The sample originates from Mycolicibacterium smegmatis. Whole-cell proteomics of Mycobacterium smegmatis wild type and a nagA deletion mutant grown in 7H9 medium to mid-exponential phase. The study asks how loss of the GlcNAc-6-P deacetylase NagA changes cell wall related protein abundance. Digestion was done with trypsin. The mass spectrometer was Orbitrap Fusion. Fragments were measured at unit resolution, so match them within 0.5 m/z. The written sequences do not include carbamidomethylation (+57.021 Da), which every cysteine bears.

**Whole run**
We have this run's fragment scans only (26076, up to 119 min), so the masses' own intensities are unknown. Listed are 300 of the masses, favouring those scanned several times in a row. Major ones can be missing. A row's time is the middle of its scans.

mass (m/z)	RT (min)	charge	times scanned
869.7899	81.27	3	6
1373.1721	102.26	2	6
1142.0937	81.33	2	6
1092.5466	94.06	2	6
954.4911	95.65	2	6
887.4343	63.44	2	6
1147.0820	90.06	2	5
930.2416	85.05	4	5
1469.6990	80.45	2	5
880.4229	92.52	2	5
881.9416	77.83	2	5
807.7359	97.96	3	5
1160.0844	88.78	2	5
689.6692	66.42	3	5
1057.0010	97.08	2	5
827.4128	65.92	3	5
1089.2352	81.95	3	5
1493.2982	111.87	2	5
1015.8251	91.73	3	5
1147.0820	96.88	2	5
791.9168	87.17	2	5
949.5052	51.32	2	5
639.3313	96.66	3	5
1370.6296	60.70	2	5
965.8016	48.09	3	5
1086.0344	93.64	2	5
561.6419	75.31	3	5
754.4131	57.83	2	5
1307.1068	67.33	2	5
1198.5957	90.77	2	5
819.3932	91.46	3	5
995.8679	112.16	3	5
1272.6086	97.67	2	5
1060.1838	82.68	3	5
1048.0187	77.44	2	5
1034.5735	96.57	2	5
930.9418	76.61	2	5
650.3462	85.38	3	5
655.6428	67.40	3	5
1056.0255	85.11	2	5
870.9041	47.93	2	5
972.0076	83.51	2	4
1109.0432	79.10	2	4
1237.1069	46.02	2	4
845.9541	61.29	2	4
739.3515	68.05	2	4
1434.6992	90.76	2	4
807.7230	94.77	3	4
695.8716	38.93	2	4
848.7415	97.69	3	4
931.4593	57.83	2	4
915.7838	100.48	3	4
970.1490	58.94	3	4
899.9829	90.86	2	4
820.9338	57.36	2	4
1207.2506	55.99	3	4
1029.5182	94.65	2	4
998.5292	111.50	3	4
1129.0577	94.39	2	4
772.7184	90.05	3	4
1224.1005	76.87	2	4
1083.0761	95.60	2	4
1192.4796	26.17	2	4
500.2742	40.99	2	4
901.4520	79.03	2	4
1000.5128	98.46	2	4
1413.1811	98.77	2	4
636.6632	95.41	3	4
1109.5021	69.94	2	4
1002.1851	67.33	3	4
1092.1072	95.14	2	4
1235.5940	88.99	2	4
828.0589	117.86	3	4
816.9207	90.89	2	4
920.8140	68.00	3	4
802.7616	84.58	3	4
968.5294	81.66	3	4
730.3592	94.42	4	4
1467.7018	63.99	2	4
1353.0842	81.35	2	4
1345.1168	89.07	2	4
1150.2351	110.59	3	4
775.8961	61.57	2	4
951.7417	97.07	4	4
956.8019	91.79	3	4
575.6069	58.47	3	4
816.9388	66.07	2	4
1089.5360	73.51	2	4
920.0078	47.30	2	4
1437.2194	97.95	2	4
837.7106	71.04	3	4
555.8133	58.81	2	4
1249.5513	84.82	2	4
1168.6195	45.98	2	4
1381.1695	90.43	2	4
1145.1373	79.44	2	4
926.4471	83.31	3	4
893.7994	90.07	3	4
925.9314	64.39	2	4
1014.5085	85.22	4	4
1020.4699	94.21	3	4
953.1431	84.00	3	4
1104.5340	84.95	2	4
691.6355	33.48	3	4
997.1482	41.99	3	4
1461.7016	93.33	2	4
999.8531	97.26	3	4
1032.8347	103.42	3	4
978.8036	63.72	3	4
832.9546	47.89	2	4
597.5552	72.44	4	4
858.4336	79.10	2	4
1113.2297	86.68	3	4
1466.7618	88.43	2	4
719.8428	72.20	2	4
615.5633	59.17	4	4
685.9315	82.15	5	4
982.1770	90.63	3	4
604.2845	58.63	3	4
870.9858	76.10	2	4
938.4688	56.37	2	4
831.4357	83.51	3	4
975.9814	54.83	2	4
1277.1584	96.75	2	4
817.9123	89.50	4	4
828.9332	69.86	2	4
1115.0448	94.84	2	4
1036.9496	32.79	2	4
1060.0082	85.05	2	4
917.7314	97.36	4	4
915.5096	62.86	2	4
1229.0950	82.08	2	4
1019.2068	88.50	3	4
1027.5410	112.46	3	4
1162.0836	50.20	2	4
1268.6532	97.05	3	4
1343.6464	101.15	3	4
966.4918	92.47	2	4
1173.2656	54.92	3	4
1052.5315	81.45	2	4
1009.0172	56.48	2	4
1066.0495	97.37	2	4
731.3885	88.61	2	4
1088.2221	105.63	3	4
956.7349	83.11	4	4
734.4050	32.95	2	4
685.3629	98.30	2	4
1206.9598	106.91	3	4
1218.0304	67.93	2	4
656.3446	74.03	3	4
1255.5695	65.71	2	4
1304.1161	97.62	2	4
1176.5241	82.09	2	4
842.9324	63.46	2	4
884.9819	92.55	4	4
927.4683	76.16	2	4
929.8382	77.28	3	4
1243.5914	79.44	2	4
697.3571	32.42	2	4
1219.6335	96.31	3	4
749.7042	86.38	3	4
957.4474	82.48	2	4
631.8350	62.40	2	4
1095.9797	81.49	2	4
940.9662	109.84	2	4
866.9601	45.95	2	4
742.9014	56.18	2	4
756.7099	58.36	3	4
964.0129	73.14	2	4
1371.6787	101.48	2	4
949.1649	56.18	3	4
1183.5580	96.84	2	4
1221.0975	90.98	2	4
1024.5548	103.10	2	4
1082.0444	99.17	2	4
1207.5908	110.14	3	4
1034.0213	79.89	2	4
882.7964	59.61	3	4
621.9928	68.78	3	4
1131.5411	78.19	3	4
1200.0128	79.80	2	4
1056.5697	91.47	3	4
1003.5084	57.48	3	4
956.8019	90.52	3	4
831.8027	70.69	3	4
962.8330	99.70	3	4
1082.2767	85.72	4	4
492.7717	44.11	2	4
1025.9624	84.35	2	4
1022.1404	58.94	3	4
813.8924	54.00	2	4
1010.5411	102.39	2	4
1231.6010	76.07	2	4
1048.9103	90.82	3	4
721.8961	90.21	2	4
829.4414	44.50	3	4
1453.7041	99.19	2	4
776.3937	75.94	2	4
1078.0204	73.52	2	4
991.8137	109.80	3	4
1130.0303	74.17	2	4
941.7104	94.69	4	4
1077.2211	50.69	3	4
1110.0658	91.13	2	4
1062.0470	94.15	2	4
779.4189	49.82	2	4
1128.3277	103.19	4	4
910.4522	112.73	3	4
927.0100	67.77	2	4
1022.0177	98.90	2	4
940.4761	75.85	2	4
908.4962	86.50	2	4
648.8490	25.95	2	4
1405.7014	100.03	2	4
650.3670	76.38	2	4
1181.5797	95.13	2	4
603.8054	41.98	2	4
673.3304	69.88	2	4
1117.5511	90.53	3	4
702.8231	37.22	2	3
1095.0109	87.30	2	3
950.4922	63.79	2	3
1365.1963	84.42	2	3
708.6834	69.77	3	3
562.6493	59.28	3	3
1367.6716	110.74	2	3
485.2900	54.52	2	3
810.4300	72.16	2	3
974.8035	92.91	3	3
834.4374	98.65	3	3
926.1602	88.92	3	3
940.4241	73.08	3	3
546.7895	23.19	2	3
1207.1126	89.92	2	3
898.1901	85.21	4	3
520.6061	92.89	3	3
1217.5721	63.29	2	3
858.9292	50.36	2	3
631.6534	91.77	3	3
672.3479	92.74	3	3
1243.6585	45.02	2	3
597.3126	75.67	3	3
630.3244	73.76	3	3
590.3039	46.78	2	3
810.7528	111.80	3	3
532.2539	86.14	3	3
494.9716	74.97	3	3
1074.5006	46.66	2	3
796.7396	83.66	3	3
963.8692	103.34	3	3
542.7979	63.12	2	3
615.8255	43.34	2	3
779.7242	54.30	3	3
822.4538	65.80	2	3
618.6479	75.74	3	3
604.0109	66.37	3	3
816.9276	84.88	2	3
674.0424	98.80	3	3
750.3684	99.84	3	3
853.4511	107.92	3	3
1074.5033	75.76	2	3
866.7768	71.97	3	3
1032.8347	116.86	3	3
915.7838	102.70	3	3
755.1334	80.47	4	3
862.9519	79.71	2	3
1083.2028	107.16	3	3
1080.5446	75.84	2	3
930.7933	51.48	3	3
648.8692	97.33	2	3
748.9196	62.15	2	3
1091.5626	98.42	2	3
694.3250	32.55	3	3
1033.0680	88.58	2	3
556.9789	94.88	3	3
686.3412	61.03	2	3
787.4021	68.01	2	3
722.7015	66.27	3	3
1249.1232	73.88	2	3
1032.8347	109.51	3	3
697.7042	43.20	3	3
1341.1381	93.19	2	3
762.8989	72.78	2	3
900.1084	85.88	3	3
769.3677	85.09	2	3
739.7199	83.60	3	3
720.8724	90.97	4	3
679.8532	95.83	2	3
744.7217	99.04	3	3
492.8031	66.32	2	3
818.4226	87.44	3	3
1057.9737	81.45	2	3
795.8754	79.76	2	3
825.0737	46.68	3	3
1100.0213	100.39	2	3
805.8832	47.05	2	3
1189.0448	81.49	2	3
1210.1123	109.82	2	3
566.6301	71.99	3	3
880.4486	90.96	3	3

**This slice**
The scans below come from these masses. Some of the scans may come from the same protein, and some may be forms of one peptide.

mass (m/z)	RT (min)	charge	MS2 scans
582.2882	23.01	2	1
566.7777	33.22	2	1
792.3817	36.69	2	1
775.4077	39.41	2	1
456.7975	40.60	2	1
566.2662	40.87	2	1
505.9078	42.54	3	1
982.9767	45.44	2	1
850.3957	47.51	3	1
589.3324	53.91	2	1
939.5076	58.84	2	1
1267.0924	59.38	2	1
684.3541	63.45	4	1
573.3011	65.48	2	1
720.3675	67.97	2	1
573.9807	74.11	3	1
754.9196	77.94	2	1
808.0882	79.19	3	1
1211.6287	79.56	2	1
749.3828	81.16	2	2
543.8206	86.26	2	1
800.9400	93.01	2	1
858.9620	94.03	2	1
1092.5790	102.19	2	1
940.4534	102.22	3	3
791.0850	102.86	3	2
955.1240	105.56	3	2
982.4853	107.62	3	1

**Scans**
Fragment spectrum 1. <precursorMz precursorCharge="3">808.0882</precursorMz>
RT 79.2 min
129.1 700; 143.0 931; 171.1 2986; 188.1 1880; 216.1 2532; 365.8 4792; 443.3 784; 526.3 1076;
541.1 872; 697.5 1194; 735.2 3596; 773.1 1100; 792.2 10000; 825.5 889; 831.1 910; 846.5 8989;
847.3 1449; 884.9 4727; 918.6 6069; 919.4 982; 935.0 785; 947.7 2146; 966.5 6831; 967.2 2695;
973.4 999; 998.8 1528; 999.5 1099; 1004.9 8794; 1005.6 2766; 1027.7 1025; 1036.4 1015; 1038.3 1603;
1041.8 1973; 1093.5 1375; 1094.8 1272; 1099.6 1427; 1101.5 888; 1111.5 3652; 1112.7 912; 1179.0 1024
Interpreted peaks: y1-H2O = 129.1; b3++ = 143.0; y4 = 526.3; b15++ = 735.2; y7 = 825.5; b18++ = 884.9; y9-H2O = 1036.4; y10-H2O = 1093.5; b11 = 1099.6; y10 = 1111.5
Leading candidate: VKGPDFPTSGLIVGTQGIEDTYK 90%
Source protein: DNA gyrase subunit A (gyrA, P48354)

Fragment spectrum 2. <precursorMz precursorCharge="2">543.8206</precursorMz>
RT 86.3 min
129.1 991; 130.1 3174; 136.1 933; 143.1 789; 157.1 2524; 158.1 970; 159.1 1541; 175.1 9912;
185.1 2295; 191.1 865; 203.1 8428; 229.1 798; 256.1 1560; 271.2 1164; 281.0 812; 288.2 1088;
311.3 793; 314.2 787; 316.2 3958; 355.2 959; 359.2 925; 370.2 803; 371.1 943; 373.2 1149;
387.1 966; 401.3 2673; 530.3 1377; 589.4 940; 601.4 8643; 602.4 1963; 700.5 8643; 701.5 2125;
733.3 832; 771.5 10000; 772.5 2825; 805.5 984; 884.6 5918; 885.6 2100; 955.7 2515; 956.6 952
Interpreted peaks: y1-H2O = 157.1; y1 or a2 = 175.1; b2-H2O = 185.1; b2 = 203.1; y2-NH3 = 271.2; a3 or y2 = 288.2; b3 = 316.2; a4 = 359.2; b4-NH3 = 370.2; b4 = 387.1; y3 = 401.3; y4 = 530.3; y5 = 601.4; y5 iso1 = 602.4; y6 = 700.5; y6 iso1 = 701.5; y7 = 771.5; y7 iso1 = 772.5; y8 = 884.6; y8 iso1 = 885.6; y9 = 955.7; y9 iso1 = 956.6
Leading candidate: MALAVAELLR 99%
Source protein: 1-deoxy-D-xylulose-5-phosphate synthase (dxs, A0QW19)

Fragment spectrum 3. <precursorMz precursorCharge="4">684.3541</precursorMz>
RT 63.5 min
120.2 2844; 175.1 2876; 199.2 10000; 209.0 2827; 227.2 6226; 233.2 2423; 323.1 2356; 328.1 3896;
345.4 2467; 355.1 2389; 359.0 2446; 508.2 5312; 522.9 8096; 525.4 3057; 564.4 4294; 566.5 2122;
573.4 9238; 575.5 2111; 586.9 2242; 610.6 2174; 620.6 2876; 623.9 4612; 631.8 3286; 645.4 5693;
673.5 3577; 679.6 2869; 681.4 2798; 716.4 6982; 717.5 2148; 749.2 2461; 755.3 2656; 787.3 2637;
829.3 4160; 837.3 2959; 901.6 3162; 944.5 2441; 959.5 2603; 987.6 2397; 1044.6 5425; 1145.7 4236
Interpreted peaks: imm(F) = 120.2; y1 = 175.1; a2 = 199.2; b2 = 227.2; y3 = 345.4; y6++ = 359.0; y4 = 508.2; y10++ = 522.9; b10++ or y11++ = 573.4; y12++ = 623.9; y5 = 645.4; b6 = 681.4; y6 = 716.4; y6 iso1 = 717.5; y7 = 829.3; b18-H2O++ = 944.5; y9 = 987.6; y10 = 1044.6; y11 = 1145.7
Leading candidate: LLFVHAHPDDETLTTGGTIAHYVAR 99%
Source protein: 1D-myo-inositol 2-acetamido-2-deoxy-alpha-D-glucopyranoside deacetylase (mshB, A0R2I7)

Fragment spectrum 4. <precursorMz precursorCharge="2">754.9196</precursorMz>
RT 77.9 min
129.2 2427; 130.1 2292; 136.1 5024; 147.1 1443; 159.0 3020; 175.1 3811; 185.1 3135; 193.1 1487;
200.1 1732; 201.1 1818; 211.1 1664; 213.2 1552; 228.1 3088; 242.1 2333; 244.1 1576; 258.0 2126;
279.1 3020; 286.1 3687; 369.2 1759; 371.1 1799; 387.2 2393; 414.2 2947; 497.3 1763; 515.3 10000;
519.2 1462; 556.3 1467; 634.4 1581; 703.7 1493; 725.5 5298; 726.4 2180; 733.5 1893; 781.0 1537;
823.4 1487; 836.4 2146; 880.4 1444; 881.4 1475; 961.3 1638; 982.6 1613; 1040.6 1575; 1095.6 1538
Interpreted peaks: y1-H2O = 129.2; y1 = 147.1; y2-H2O = 200.1; y2-NH3 = 201.1; a3 = 258.0; b3 = 286.1; b4 = 414.2; y5-H2O = 497.3; y5 = 515.3; y7 = 725.5; y7 iso1 = 726.4; y8-NH3 = 836.4; b8 = 881.4; y9 = 982.6; y10 = 1095.6
Leading candidate: DGLQIEQPIPLSAK 99%
Source protein: 3-hydroxy-3-methylglutaryl-CoA lyase (MSMEG_2072, A0QU45)

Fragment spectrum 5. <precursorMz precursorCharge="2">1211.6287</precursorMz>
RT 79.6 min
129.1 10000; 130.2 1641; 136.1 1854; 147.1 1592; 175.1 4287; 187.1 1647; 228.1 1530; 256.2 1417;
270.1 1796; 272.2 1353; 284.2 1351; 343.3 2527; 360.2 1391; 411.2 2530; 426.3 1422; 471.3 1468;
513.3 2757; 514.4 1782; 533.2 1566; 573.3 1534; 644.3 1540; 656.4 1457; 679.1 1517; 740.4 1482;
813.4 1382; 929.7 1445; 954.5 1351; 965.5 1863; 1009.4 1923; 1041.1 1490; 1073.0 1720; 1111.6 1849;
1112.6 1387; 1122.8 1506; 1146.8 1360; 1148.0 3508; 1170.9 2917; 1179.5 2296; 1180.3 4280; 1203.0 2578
Interpreted peaks: y1-H2O = 129.1; imm(Y) = 136.1; y1 = 147.1; b2 = 228.1; y3 = 411.2; b6 = 644.3; b13++ = 656.4; y10 = 1111.6; y10 iso1 = 1112.6
Leading candidate: VKGPDFPTSGLIVGTQGIEDTYK 90%
Source protein: DNA gyrase subunit A (gyrA, P48354)

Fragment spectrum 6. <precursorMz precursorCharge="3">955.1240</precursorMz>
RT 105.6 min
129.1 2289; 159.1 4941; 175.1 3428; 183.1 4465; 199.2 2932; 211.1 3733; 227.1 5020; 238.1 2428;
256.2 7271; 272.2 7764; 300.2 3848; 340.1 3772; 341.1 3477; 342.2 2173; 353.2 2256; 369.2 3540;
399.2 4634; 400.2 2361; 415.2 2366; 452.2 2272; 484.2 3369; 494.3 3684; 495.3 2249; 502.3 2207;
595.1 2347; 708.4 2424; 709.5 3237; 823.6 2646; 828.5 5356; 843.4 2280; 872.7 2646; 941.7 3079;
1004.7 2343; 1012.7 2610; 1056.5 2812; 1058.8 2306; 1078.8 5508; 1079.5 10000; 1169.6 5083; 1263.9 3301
Interpreted peaks: imm(W) = 159.1; y1 = 175.1; a2 = 183.1; b2 = 211.1; b3 = 340.1; y4 = 494.3; b6 = 595.1; y6 or b7 = 708.4; y18++ or b19++ = 1078.8
Leading candidate: LPEPSALPDWISTGEFDHYVDAFTR 90%
Source protein: Epoxide hydrolase (MSMEG_6106, A0R589)

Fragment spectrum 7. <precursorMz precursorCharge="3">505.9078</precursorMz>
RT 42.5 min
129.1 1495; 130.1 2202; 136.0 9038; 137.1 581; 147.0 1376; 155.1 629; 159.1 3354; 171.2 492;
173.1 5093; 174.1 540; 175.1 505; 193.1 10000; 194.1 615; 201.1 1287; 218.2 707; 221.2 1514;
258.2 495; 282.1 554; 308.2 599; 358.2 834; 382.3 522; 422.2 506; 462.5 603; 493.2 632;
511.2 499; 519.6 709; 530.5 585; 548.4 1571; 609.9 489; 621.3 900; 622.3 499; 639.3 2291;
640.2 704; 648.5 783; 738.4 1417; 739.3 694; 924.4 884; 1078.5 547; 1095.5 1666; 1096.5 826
Interpreted peaks: b2 = 129.1; imm(Y) = 136.0; y6-H2O = 548.4
Leading candidate: AGGYGFRPGSGYGGGR 60%

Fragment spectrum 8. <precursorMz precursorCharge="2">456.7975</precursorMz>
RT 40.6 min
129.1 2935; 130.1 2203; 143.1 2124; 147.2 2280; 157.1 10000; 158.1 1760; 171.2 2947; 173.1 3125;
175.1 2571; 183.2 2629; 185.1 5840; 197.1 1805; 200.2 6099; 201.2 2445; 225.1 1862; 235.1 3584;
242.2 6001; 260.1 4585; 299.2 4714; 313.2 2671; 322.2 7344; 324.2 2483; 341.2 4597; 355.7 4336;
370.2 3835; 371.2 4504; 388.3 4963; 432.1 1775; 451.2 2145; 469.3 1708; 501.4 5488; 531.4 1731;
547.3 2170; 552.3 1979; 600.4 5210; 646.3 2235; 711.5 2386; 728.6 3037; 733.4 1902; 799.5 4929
Interpreted peaks: y1-H2O = 129.1; y1 = 147.2; a2 = 157.1; b2 = 185.1; y2-H2O = 242.2; y2 = 260.1; b3 = 313.2; y3-H2O = 370.2; y3 = 388.3; y4 = 501.4; y5 = 600.4; y6-NH3 = 711.5; y6 = 728.6; y7 = 799.5
Leading candidate: IAQVIQIK 99%
Source protein: DNA gyrase subunit A (gyrA, P48354)

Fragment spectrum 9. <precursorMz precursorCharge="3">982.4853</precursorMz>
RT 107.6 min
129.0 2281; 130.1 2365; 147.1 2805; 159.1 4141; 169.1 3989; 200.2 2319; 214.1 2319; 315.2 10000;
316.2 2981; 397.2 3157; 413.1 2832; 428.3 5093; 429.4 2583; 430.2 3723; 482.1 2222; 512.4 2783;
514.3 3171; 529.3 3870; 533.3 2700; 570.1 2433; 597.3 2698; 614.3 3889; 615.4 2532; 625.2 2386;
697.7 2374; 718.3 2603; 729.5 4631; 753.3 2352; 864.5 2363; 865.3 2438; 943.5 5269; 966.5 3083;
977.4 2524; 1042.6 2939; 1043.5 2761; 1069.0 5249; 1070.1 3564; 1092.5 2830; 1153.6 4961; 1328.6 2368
Interpreted peaks: y1-NH3 = 130.1; y1 = 147.1; y2-H2O = 200.2; b2 = 214.1; y3 = 315.2; b4-NH3 = 397.2; y4 = 428.3; b5 = 529.3; a6 = 614.3; y7 = 729.5; b14++ = 753.3; y9 = 943.5; y10 = 1042.6
Leading candidate: VNAEDIPFGFGDDQIDAVVDVTAELPAK 90%
Source protein: 1D-myo-inositol 2-acetamido-2-deoxy-alpha-D-glucopyranoside deacetylase (mshB, A0R2I7)

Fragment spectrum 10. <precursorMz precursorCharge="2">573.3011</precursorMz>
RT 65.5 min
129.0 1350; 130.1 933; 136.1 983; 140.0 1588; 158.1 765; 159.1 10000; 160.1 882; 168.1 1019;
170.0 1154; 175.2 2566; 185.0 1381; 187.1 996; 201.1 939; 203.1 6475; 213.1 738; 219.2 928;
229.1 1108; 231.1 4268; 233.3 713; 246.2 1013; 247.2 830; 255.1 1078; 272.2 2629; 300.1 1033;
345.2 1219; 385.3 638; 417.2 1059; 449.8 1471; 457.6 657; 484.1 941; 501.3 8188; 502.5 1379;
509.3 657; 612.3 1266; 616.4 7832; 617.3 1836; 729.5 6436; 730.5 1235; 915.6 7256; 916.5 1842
Interpreted peaks: y1-NH3 = 158.1; imm(W) = 159.1; y1 = 175.2; a2 = 203.1; b2-H2O = 213.1; y2-NH3 = 229.1; b2 = 231.1; y2 = 246.2; y3 = 345.2; b3 = 417.2; y5 = 501.3; y5 iso1 = 502.5; y6 = 616.4; y6 iso1 = 617.3; y7 = 729.5; y7 iso1 = 730.5; y8 = 915.6; y8 iso1 = 916.5
Leading candidate: TEWLDGVVAR 99%
Source protein: Response regulator receiver modulated FAD-dependent pyridine nucleotide-disulfide oxidoreductase (MSMEI_1480, I7FGH9)

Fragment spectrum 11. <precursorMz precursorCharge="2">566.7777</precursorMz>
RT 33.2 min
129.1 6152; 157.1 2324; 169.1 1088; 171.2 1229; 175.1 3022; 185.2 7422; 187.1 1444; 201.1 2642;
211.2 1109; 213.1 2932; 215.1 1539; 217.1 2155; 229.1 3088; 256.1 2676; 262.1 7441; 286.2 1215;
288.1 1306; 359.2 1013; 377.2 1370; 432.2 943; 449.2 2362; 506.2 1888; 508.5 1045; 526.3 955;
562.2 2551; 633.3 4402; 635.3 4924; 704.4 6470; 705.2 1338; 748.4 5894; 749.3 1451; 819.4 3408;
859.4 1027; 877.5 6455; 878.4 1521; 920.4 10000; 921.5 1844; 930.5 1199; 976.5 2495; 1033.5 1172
Interpreted peaks: a2 = 129.1; b2 = 157.1; y1 = 175.1; b3 = 256.1; y2 = 262.1; y3-H2O = 359.2; y3 = 377.2; y4 = 506.2; y5 = 635.3; y6 = 748.4; y6 iso1 = 749.3; y7-H2O = 859.4; y7 = 877.5; y7 iso1 = 878.4; y8 = 976.5
Leading candidate: GVVEIEEDSR 99%
Source protein: DNA gyrase subunit A (gyrA, P48354)

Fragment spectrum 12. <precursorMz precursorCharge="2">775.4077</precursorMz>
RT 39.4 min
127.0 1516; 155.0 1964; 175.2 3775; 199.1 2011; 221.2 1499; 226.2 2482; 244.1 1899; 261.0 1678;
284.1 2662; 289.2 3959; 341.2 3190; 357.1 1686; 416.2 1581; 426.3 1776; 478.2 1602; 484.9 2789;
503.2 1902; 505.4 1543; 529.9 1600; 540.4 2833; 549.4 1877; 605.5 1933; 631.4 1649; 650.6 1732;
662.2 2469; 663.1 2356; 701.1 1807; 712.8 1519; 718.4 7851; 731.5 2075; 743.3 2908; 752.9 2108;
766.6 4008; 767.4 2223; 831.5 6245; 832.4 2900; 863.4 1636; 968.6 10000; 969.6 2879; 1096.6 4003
Interpreted peaks: a2 = 127.0; b2 = 155.0; y1 = 175.2; b3 = 226.2; b4 = 341.2; y3 = 416.2; a5 = 426.3; y8++ = 484.9; y4 = 503.2; y10++ = 605.5; y5 = 631.4; y6 = 718.4; precursor-H2O++ = 766.6; y7 = 831.5; y8 = 968.6; y8 iso1 = 969.6; y9 = 1096.6
Leading candidate: GPADLQHLSQSQLR 99%
Source protein: 1-deoxy-D-xylulose-5-phosphate synthase (dxs, A0QW19)

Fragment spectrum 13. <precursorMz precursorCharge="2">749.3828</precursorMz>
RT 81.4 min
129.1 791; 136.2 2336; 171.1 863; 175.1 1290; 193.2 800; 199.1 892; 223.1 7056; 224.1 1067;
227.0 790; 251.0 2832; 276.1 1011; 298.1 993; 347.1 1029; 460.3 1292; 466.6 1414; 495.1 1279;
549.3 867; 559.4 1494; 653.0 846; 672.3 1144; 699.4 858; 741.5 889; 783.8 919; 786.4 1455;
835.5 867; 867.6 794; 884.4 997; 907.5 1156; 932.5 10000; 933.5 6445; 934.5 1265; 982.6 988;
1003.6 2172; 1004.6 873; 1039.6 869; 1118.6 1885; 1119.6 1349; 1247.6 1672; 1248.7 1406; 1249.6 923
Interpreted peaks: imm(Y) = 136.2; y1 = 175.1; a2 = 223.1; b2 = 251.0; y2 = 276.1; y3 = 347.1; y4 = 460.3; y8++ = 466.6; b4 = 495.1; y5 = 559.4; y6 = 672.3; y7 = 835.5; y8 = 932.5; y8 iso1 = 933.5; y9 = 1003.6; y9 iso1 = 1004.6; y10 = 1118.6; y10 iso1 = 1119.6; y11 = 1247.6; y11 iso1 = 1248.7
Leading candidate: SYEDAPYLVLATR 99%
Source protein: DNA gyrase subunit A (gyrA, P48354)

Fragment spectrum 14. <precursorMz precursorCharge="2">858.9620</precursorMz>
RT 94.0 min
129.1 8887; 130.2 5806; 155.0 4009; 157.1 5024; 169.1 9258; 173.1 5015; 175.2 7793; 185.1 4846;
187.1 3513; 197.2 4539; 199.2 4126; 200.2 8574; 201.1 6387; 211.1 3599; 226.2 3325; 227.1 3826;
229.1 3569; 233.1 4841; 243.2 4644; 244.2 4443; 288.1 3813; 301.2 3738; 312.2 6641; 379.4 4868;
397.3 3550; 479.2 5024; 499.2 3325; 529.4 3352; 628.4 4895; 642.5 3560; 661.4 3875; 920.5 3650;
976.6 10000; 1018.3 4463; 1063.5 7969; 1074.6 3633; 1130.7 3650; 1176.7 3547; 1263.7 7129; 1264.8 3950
Interpreted peaks: b2 = 129.1; y1-H2O = 157.1; y1 = 175.2; y8 = 976.6; y9 = 1063.5; y10 = 1176.7; y11 = 1263.7; y11 iso1 = 1264.8
Leading candidate: AGEPVSLSPTEFTLLR 90%
Source protein: DNA-binding response regulator PhoP (phoP, A0R4L1)

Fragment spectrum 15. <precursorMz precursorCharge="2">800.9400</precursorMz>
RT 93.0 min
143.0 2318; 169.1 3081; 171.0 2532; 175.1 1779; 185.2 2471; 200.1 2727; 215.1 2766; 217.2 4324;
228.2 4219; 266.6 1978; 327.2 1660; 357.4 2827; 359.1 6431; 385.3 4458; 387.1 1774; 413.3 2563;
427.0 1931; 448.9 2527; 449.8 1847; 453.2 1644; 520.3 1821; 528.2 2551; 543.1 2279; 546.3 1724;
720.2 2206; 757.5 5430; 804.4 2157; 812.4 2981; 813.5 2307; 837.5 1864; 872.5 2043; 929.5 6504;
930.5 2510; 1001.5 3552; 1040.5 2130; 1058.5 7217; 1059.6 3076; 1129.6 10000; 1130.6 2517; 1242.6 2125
Interpreted peaks: y1 = 175.1; a2 = 217.2; y2-H2O = 228.2; y3 or b3 = 359.1; y4-NH3 = 413.3; b5 or y5 = 543.1; y7 = 757.5; y8 = 872.5; y9 = 929.5; y9 iso1 = 930.5; b10-H2O or y10-H2O = 1040.5; y10 = 1058.5; y10 iso1 = 1059.6; y11 = 1129.6; y11 iso1 = 1130.6; y12 or b12 = 1242.6
Leading candidate: LMNLAEGDTLIAIAR 98%
Source protein: DNA gyrase subunit A (gyrA, P48354)

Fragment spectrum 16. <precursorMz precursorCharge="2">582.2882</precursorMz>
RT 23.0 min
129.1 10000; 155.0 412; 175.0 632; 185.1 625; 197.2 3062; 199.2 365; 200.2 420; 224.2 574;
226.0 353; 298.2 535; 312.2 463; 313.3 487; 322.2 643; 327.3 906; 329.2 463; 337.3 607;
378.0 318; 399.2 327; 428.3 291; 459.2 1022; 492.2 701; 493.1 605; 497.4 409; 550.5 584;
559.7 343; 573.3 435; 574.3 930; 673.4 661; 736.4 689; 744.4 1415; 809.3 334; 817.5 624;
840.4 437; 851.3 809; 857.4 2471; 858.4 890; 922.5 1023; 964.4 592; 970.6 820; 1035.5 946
Interpreted peaks: y1 = 175.0; b2 = 200.2; y3-NH3 = 312.2; b3 = 313.3; y3 = 329.2; b4 = 428.3; y4 = 492.2; precursor-H2O++ = 573.3; y6 = 736.4; b7-H2O = 817.5; y7 = 851.3; y8 = 964.4; y9 = 1035.5
Leading candidate: KAIDDEYPGR 99%
Source protein: Trehalose synthase/amylase TreS (treS, A0R6E0)

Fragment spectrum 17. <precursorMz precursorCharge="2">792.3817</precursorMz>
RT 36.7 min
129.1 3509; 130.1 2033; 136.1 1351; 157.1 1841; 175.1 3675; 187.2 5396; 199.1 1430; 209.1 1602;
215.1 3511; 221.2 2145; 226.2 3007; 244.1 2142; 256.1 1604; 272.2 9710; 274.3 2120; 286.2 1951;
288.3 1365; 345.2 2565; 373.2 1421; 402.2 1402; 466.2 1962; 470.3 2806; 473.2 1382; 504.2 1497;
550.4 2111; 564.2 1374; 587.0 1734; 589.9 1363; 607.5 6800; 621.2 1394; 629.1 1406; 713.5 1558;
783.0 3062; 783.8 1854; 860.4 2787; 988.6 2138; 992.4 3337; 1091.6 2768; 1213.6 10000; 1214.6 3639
Interpreted peaks: y1-H2O = 157.1; y1 = 175.1; a2 = 187.2; b2 = 215.1; a3 or y2-H2O = 244.1; b3 = 272.2; y4 = 470.3; y10++ = 607.5; y6 = 713.5; precursor-H2O++ = 783.0; y7 = 860.4; y8 = 988.6; y10 = 1213.6; y10 iso1 = 1214.6
Leading candidate: DVGVPQQFQDHASR 99%
Source protein: 1-deoxy-D-xylulose-5-phosphate synthase (dxs, A0QW19)

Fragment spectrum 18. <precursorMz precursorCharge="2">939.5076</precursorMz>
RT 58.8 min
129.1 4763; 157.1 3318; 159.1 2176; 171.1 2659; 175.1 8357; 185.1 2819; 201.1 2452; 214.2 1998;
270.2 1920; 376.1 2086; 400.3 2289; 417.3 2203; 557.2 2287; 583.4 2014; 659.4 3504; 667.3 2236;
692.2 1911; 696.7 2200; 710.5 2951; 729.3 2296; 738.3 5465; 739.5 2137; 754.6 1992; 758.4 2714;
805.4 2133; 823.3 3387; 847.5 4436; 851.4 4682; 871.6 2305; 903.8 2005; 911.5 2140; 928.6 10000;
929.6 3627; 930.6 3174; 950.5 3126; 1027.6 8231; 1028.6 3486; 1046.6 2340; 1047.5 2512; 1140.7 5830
Interpreted peaks: a2 = 157.1; y1 = 175.1; b2 = 185.1; a3 = 214.2; y3-NH3 = 400.3; y3 = 417.3; y5 = 659.4; b7 = 738.3; b7 iso1 = 739.5; y13++ = 754.6; y6 = 758.4; y15++ = 847.5; b8 = 851.4; y7 = 871.6; y8-NH3 = 911.5; y8 = 928.6; y8 iso1 = 929.6; b9 = 950.5; y9 = 1027.6; y9 iso1 = 1028.6; y10 = 1140.7
Leading candidate: AIGEDDHLVGLVLENKR 99%
Source protein: Response regulator receiver modulated FAD-dependent pyridine nucleotide-disulfide oxidoreductase (MSMEI_1480, I7FGH9)

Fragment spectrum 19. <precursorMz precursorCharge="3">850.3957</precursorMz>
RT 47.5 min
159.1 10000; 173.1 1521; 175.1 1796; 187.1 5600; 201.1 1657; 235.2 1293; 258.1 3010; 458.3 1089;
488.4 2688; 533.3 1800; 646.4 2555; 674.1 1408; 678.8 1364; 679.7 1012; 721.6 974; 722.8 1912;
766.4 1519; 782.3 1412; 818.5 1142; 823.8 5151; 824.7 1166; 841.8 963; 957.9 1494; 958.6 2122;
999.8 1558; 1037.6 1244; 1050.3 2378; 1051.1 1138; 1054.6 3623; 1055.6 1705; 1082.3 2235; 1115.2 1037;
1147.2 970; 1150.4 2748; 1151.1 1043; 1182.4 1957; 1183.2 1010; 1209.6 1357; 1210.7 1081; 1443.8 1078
Interpreted peaks: a2 = 159.1; y1 = 175.1; b2 = 187.1; b3 = 258.1; y4 = 488.4; y12++ = 674.1; y13++ = 722.8; y6 = 766.4; y17++ = 957.9; y9 = 1037.6; y19++ or b20++ = 1082.3; y21++ = 1182.4; y11 = 1209.6; y11 iso1 = 1210.7; y13 = 1443.8
Leading candidate: SVAETM[Oxidation]GNYHPHGDASIYDTLVR 99%
Source protein: DNA gyrase subunit A (gyrA, P48354)

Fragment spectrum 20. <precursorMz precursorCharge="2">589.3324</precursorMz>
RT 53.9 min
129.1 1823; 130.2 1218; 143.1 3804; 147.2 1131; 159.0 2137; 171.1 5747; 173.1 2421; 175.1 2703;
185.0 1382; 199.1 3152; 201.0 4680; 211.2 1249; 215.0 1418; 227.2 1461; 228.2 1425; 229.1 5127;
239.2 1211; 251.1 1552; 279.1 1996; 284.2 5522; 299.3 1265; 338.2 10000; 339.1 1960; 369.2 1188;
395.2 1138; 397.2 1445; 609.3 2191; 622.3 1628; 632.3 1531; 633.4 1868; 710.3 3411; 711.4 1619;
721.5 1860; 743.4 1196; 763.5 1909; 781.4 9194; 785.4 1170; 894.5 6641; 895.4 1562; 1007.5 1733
Interpreted peaks: a2 = 143.1; b2 = 171.1; y1 = 175.1; b3 = 284.2; y2 = 338.2; a4 = 369.2; b4 = 397.2; y5 = 609.3; y6 = 710.3; y6 iso1 = 711.4; y7-H2O = 763.5; y7 = 781.4; y8 = 894.5; y8 iso1 = 895.4; y9 = 1007.5
Leading candidate: AVILATGVDYR 99%
Source protein: Response regulator receiver modulated FAD-dependent pyridine nucleotide-disulfide oxidoreductase (MSMEI_1480, I7FGH9)

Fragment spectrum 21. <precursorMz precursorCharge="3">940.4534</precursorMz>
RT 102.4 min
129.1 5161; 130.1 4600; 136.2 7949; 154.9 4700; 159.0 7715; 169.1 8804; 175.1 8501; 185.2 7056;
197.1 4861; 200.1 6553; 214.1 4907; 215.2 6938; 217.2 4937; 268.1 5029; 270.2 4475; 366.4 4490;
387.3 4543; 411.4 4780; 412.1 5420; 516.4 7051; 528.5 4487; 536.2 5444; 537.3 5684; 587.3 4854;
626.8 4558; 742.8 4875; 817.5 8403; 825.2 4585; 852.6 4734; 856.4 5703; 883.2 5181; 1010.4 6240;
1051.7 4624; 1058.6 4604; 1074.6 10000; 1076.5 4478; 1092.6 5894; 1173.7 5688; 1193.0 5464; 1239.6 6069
Interpreted peaks: imm(Y) = 136.2; y1 = 175.1; y2-H2O = 270.2; y3 = 387.3; y7 = 817.5; y9 = 1074.6; y10 = 1173.7
Leading candidate: FFSHQPDLNYDNPAVQEAMLDVLR 60%
Source protein: Trehalose synthase/amylase TreS (treS, A0R6E0), if the peptide is right

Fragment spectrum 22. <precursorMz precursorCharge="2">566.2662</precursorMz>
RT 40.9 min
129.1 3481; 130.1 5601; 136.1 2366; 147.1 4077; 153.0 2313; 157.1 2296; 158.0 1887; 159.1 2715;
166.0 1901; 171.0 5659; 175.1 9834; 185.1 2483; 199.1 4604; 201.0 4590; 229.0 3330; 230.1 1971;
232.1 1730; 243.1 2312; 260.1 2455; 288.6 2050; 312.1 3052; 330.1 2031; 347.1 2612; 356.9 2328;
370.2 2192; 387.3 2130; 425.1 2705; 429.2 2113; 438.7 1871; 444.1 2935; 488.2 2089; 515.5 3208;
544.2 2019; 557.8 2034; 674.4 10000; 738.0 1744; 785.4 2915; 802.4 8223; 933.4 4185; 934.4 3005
Interpreted peaks: y1-H2O = 157.1; imm(W) = 159.1; a2 = 171.0; y1 = 175.1; b2 = 199.1; b3-H2O = 312.1; b3 = 330.1; y3-NH3 = 370.2; y3 = 387.3; y4 = 488.2; y5 = 674.4; y6-NH3 = 785.4; y6 = 802.4; y7 = 933.4; y7 iso1 = 934.4
Leading candidate: TPMQWTPDR 99%
Source protein: Trehalose synthase/amylase TreS (treS, A0R6E0)

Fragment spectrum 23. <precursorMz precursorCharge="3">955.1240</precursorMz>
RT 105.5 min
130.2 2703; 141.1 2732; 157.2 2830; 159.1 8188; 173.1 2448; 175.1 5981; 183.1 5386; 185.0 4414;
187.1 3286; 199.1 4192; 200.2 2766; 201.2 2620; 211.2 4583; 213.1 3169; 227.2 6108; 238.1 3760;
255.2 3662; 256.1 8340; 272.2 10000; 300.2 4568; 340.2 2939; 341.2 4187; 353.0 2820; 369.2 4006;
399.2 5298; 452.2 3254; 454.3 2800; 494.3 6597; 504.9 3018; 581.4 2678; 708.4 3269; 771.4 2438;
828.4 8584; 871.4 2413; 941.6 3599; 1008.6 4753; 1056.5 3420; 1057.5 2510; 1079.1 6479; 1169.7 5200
Same precursor as scan 6 and at about the same time. Shared peaks include that scan's b2, b3, y1 and y4.
Interpreted peaks: y1-H2O = 157.2; imm(W) = 159.1; y1 = 175.1; a2 = 183.1; b2 = 211.2; b3 = 340.2; y4 = 494.3; y8++ = 504.9; y6 or b7 = 708.4; y7 = 871.4; y8 = 1008.6
Leading candidate: LPEPSALPDWISTGEFDHYVDAFTR 90%
Source protein: Epoxide hydrolase (MSMEG_6106, A0R589)

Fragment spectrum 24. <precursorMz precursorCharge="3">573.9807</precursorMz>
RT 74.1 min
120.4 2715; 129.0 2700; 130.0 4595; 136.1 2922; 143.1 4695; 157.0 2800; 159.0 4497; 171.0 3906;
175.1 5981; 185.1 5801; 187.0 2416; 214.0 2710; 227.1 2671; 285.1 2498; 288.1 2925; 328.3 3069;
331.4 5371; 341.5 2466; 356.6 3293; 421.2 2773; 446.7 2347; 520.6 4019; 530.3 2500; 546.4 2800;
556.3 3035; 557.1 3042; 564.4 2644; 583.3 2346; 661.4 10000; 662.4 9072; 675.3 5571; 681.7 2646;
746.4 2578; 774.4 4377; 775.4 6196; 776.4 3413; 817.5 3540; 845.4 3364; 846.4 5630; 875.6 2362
Interpreted peaks: y1-H2O = 129.0; imm(Y) = 136.1; y5-NH3 or b10++ = 530.3; b6 = 583.3; y12++ = 675.3; y7 = 775.4; y7 iso1 = 776.4; b8 = 817.5
Leading candidate: ISIGIVAYQLDAQNSK 90%
Source protein: Fatty acyl-AMP ligase FadD28 and polyketide synthase (MSMEI_4613, I7FQN6)

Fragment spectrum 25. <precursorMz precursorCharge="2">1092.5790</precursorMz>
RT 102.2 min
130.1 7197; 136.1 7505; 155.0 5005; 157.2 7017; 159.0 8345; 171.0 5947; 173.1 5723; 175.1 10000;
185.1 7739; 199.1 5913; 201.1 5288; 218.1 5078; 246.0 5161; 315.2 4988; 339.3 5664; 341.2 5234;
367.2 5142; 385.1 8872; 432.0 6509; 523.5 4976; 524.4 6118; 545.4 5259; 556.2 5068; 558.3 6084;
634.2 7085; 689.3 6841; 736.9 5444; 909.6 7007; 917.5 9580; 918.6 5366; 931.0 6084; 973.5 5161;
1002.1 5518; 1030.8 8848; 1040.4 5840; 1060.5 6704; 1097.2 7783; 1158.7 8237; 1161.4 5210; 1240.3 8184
Interpreted peaks: y1-H2O = 157.2; b2 = 159.0; y1 = 175.1; y4 = 432.0; y5 = 545.4; y7 = 689.3; y9 = 917.5; y9 iso1 = 918.6; y10 = 1030.8; y11 = 1158.7
Leading candidate: SAPTADLELQQLDLGSLASVR 90%
Source protein: Short-chain dehydrogenase/reductase SDR (MSMEI_0857, I7FX58)

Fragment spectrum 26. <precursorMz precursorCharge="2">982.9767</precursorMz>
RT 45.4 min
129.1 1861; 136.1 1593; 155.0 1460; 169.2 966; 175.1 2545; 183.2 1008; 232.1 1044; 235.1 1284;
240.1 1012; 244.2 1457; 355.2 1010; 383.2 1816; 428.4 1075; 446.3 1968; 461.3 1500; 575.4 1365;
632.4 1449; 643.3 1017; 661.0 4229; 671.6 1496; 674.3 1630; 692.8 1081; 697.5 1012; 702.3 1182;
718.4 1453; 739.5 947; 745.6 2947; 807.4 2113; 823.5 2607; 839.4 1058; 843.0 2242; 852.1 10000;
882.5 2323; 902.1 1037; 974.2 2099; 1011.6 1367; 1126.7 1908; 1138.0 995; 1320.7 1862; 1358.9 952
Interpreted peaks: y1 = 175.1; a2 = 235.1; y4-H2O = 428.4; y4 = 446.3; y5 = 575.4; y11++ = 632.4; y12++ = 661.0; y6 or a7 = 674.3; b7 = 702.3; y13++ = 718.4; y7 = 745.6; y15++ = 823.5; b8 = 839.4; y16-H2O++ = 843.0; y16++ = 852.1; y8 = 882.5; precursor-H2O++ = 974.2; y9 = 1011.6; y10 = 1126.7; y12 = 1320.7
Leading candidate: YVGPIDGHDEHAVESALR 99%
Source protein: 1-deoxy-D-xylulose-5-phosphate synthase (dxs, A0QW19)

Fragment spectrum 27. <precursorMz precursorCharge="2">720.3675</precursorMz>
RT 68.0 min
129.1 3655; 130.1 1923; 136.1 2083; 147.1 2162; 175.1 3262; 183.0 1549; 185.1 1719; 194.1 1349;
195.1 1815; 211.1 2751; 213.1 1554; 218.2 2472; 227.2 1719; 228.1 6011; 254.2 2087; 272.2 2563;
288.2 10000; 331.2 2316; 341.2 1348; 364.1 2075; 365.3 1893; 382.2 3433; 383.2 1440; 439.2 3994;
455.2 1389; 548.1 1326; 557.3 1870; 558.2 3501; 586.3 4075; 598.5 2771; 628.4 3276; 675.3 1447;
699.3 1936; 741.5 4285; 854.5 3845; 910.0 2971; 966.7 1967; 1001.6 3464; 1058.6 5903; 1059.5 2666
Interpreted peaks: y1 = 175.1; b2-H2O = 227.2; y2 = 288.2; b3-H2O = 364.1; b3 = 382.2; b4 = 439.2; y5 = 557.3; b5 = 586.3; y11++ = 598.5; y6 = 628.4; b6 = 699.3; y7 = 741.5; y8 = 854.5; y9 = 1001.6; y10 = 1058.6; y10 iso1 = 1059.5
Leading candidate: DEHGFILAGPDLR 99%
Source protein: Response regulator receiver modulated FAD-dependent pyridine nucleotide-disulfide oxidoreductase (MSMEI_1480, I7FGH9)

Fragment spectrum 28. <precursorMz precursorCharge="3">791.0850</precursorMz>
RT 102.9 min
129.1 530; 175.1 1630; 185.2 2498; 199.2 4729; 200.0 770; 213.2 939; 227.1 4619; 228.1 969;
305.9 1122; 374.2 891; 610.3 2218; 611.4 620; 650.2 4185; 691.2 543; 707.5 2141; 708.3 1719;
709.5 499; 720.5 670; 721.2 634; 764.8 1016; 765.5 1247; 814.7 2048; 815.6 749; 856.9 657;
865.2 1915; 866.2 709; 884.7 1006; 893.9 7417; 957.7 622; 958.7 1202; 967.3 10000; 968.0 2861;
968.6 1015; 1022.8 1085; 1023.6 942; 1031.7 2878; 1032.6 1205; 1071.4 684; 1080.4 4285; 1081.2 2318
Interpreted peaks: y1 = 175.1; a2 = 185.2; b2 = 213.2; y5++ = 305.9; y5 = 610.3; y5 iso1 = 611.4; y11++ = 650.2; y12++ = 707.5; y6-NH3 = 708.3; y6-NH3 iso1 = 709.5; y19+++ = 720.5; y13++ = 764.8; y14++ = 814.7; y15++ = 865.2; y16-H2O++ = 884.7; y16++ = 893.9; y17++ = 967.3; y18++ = 1031.7; y19++ = 1080.4
Leading candidate: VLPEFGTVDDFVTLLDAAHRR 99%
Source protein: Trehalose synthase/amylase TreS (treS, A0R6E0)

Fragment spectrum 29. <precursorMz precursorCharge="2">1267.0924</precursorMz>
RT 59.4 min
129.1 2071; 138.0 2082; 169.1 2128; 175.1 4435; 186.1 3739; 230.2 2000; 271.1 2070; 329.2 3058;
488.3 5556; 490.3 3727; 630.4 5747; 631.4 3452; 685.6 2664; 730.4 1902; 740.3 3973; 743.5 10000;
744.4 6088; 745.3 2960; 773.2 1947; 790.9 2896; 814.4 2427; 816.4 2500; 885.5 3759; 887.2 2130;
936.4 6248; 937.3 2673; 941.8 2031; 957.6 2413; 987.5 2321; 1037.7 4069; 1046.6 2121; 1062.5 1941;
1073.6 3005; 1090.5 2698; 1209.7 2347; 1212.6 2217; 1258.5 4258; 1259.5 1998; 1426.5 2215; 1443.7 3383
Relative to scan 19, this peptide measures about 16.00 Da lighter. Recurring here: that scan's y1, y9, y11 and y13.
Interpreted peaks: b2-H2O = 169.1; y1 = 175.1; a3 = 230.2; b5 or y4 = 488.3; y14++ = 790.9; b9-NH3 = 936.4; b9-NH3 iso1 = 937.3; y9 = 1037.7; a10 = 1062.5; b10 = 1090.5; y11 = 1209.7; precursor-H2O++ = 1258.5; y13 = 1443.7
Leading candidate: SVAETMGNYHPHGDASIYDTLVR 90%
Source protein: DNA gyrase subunit A (gyrA, P48354)

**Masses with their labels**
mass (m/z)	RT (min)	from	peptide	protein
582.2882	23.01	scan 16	KAIDDEYPGR	treS
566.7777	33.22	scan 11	GVVEIEEDSR	gyrA
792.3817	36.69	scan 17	DVGVPQQFQDHASR	dxs
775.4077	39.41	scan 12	GPADLQHLSQSQLR	dxs
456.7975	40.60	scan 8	IAQVIQIK	gyrA
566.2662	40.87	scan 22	TPMQWTPDR	treS
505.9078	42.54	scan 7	AGGYGFRPGSGYGGGR (uncertain)	-
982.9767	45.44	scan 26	YVGPIDGHDEHAVESALR	dxs
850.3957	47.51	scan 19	SVAETM[Oxidation]GNYHPHGDASIYDTLVR	gyrA
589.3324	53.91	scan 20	AVILATGVDYR	Response regulator receiver modulated FAD-dependent pyridine nucleotide-disulfide oxidoreductase (I7FGH9)
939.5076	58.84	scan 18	AIGEDDHLVGLVLENKR	Response regulator receiver modulated FAD-dependent pyridine nucleotide-disulfide oxidoreductase (I7FGH9)
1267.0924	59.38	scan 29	SVAETMGNYHPHGDASIYDTLVR	gyrA
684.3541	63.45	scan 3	LLFVHAHPDDETLTTGGTIAHYVAR	mshB
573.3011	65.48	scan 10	TEWLDGVVAR	Response regulator receiver modulated FAD-dependent pyridine nucleotide-disulfide oxidoreductase (I7FGH9)
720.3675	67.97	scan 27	DEHGFILAGPDLR	Response regulator receiver modulated FAD-dependent pyridine nucleotide-disulfide oxidoreductase (I7FGH9)
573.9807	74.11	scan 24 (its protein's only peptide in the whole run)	ISIGIVAYQLDAQNSK	Fatty acyl-AMP ligase FadD28 and polyketide synthase (I7FQN6) (rests on one peptide)
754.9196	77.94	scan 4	DGLQIEQPIPLSAK	3-hydroxy-3-methylglutaryl-CoA lyase (A0QU45)
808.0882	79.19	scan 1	VKGPDFPTSGLIVGTQGIEDTYK	gyrA
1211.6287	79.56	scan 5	VKGPDFPTSGLIVGTQGIEDTYK	gyrA
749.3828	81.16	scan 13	SYEDAPYLVLATR	gyrA
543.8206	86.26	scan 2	MALAVAELLR	dxs
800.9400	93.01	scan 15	LMNLAEGDTLIAIAR	gyrA
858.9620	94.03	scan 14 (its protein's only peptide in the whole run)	AGEPVSLSPTEFTLLR	phoP (rests on one peptide)
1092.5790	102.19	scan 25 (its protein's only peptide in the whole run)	SAPTADLELQQLDLGSLASVR	Short-chain dehydrogenase/reductase SDR (I7FX58) (rests on one peptide)
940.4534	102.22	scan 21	FFSHQPDLNYDNPAVQEAMLDVLR (uncertain)	treS, if the peptide is right
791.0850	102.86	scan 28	VLPEFGTVDDFVTLLDAAHRR	treS
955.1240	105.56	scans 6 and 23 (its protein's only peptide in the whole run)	LPEPSALPDWISTGEFDHYVDAFTR	Epoxide hydrolase (A0R589) (rests on one peptide)
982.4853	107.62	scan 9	VNAEDIPFGFGDDQIDAVVDVTAELPAK	mshB

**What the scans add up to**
- Scans 1, 5, 8, 11, 13, 15, 19 and 29: 6 peptides of DNA gyrase subunit A (gyrA, P48354). These scans cover residues 77-99, 224-246, 256-265, 609-629 and 804-818 of its 842 residues.
- Scans 2, 12, 17 and 26: 4 peptides of 1-deoxy-D-xylulose-5-phosphate synthase (dxs, A0QW19). These scans cover residues 7-20, 246-263, 514-523 and 585-598 of its 638 residues.
- Scans 3 and 9: 2 peptides of 1D-myo-inositol 2-acetamido-2-deoxy-alpha-D-glucopyranoside deacetylase (mshB, A0R2I7). These scans cover residues 9-33 and 201-228 of its 290 residues.
- Scans 10, 18, 20 and 27: 4 peptides of Response regulator receiver modulated FAD-dependent pyridine nucleotide-disulfide oxidoreductase (MSMEI_1480, I7FGH9). These scans cover residues 337-347, 447-463 and 485-507 of its 563 residues.
- Scans 16, 22 and 28: 3 peptides of Trehalose synthase/amylase TreS (treS, A0R6E0). These scans cover residues 101-121, 258-267 and 426-434 of its 593 residues. Scan 21 may belong here too.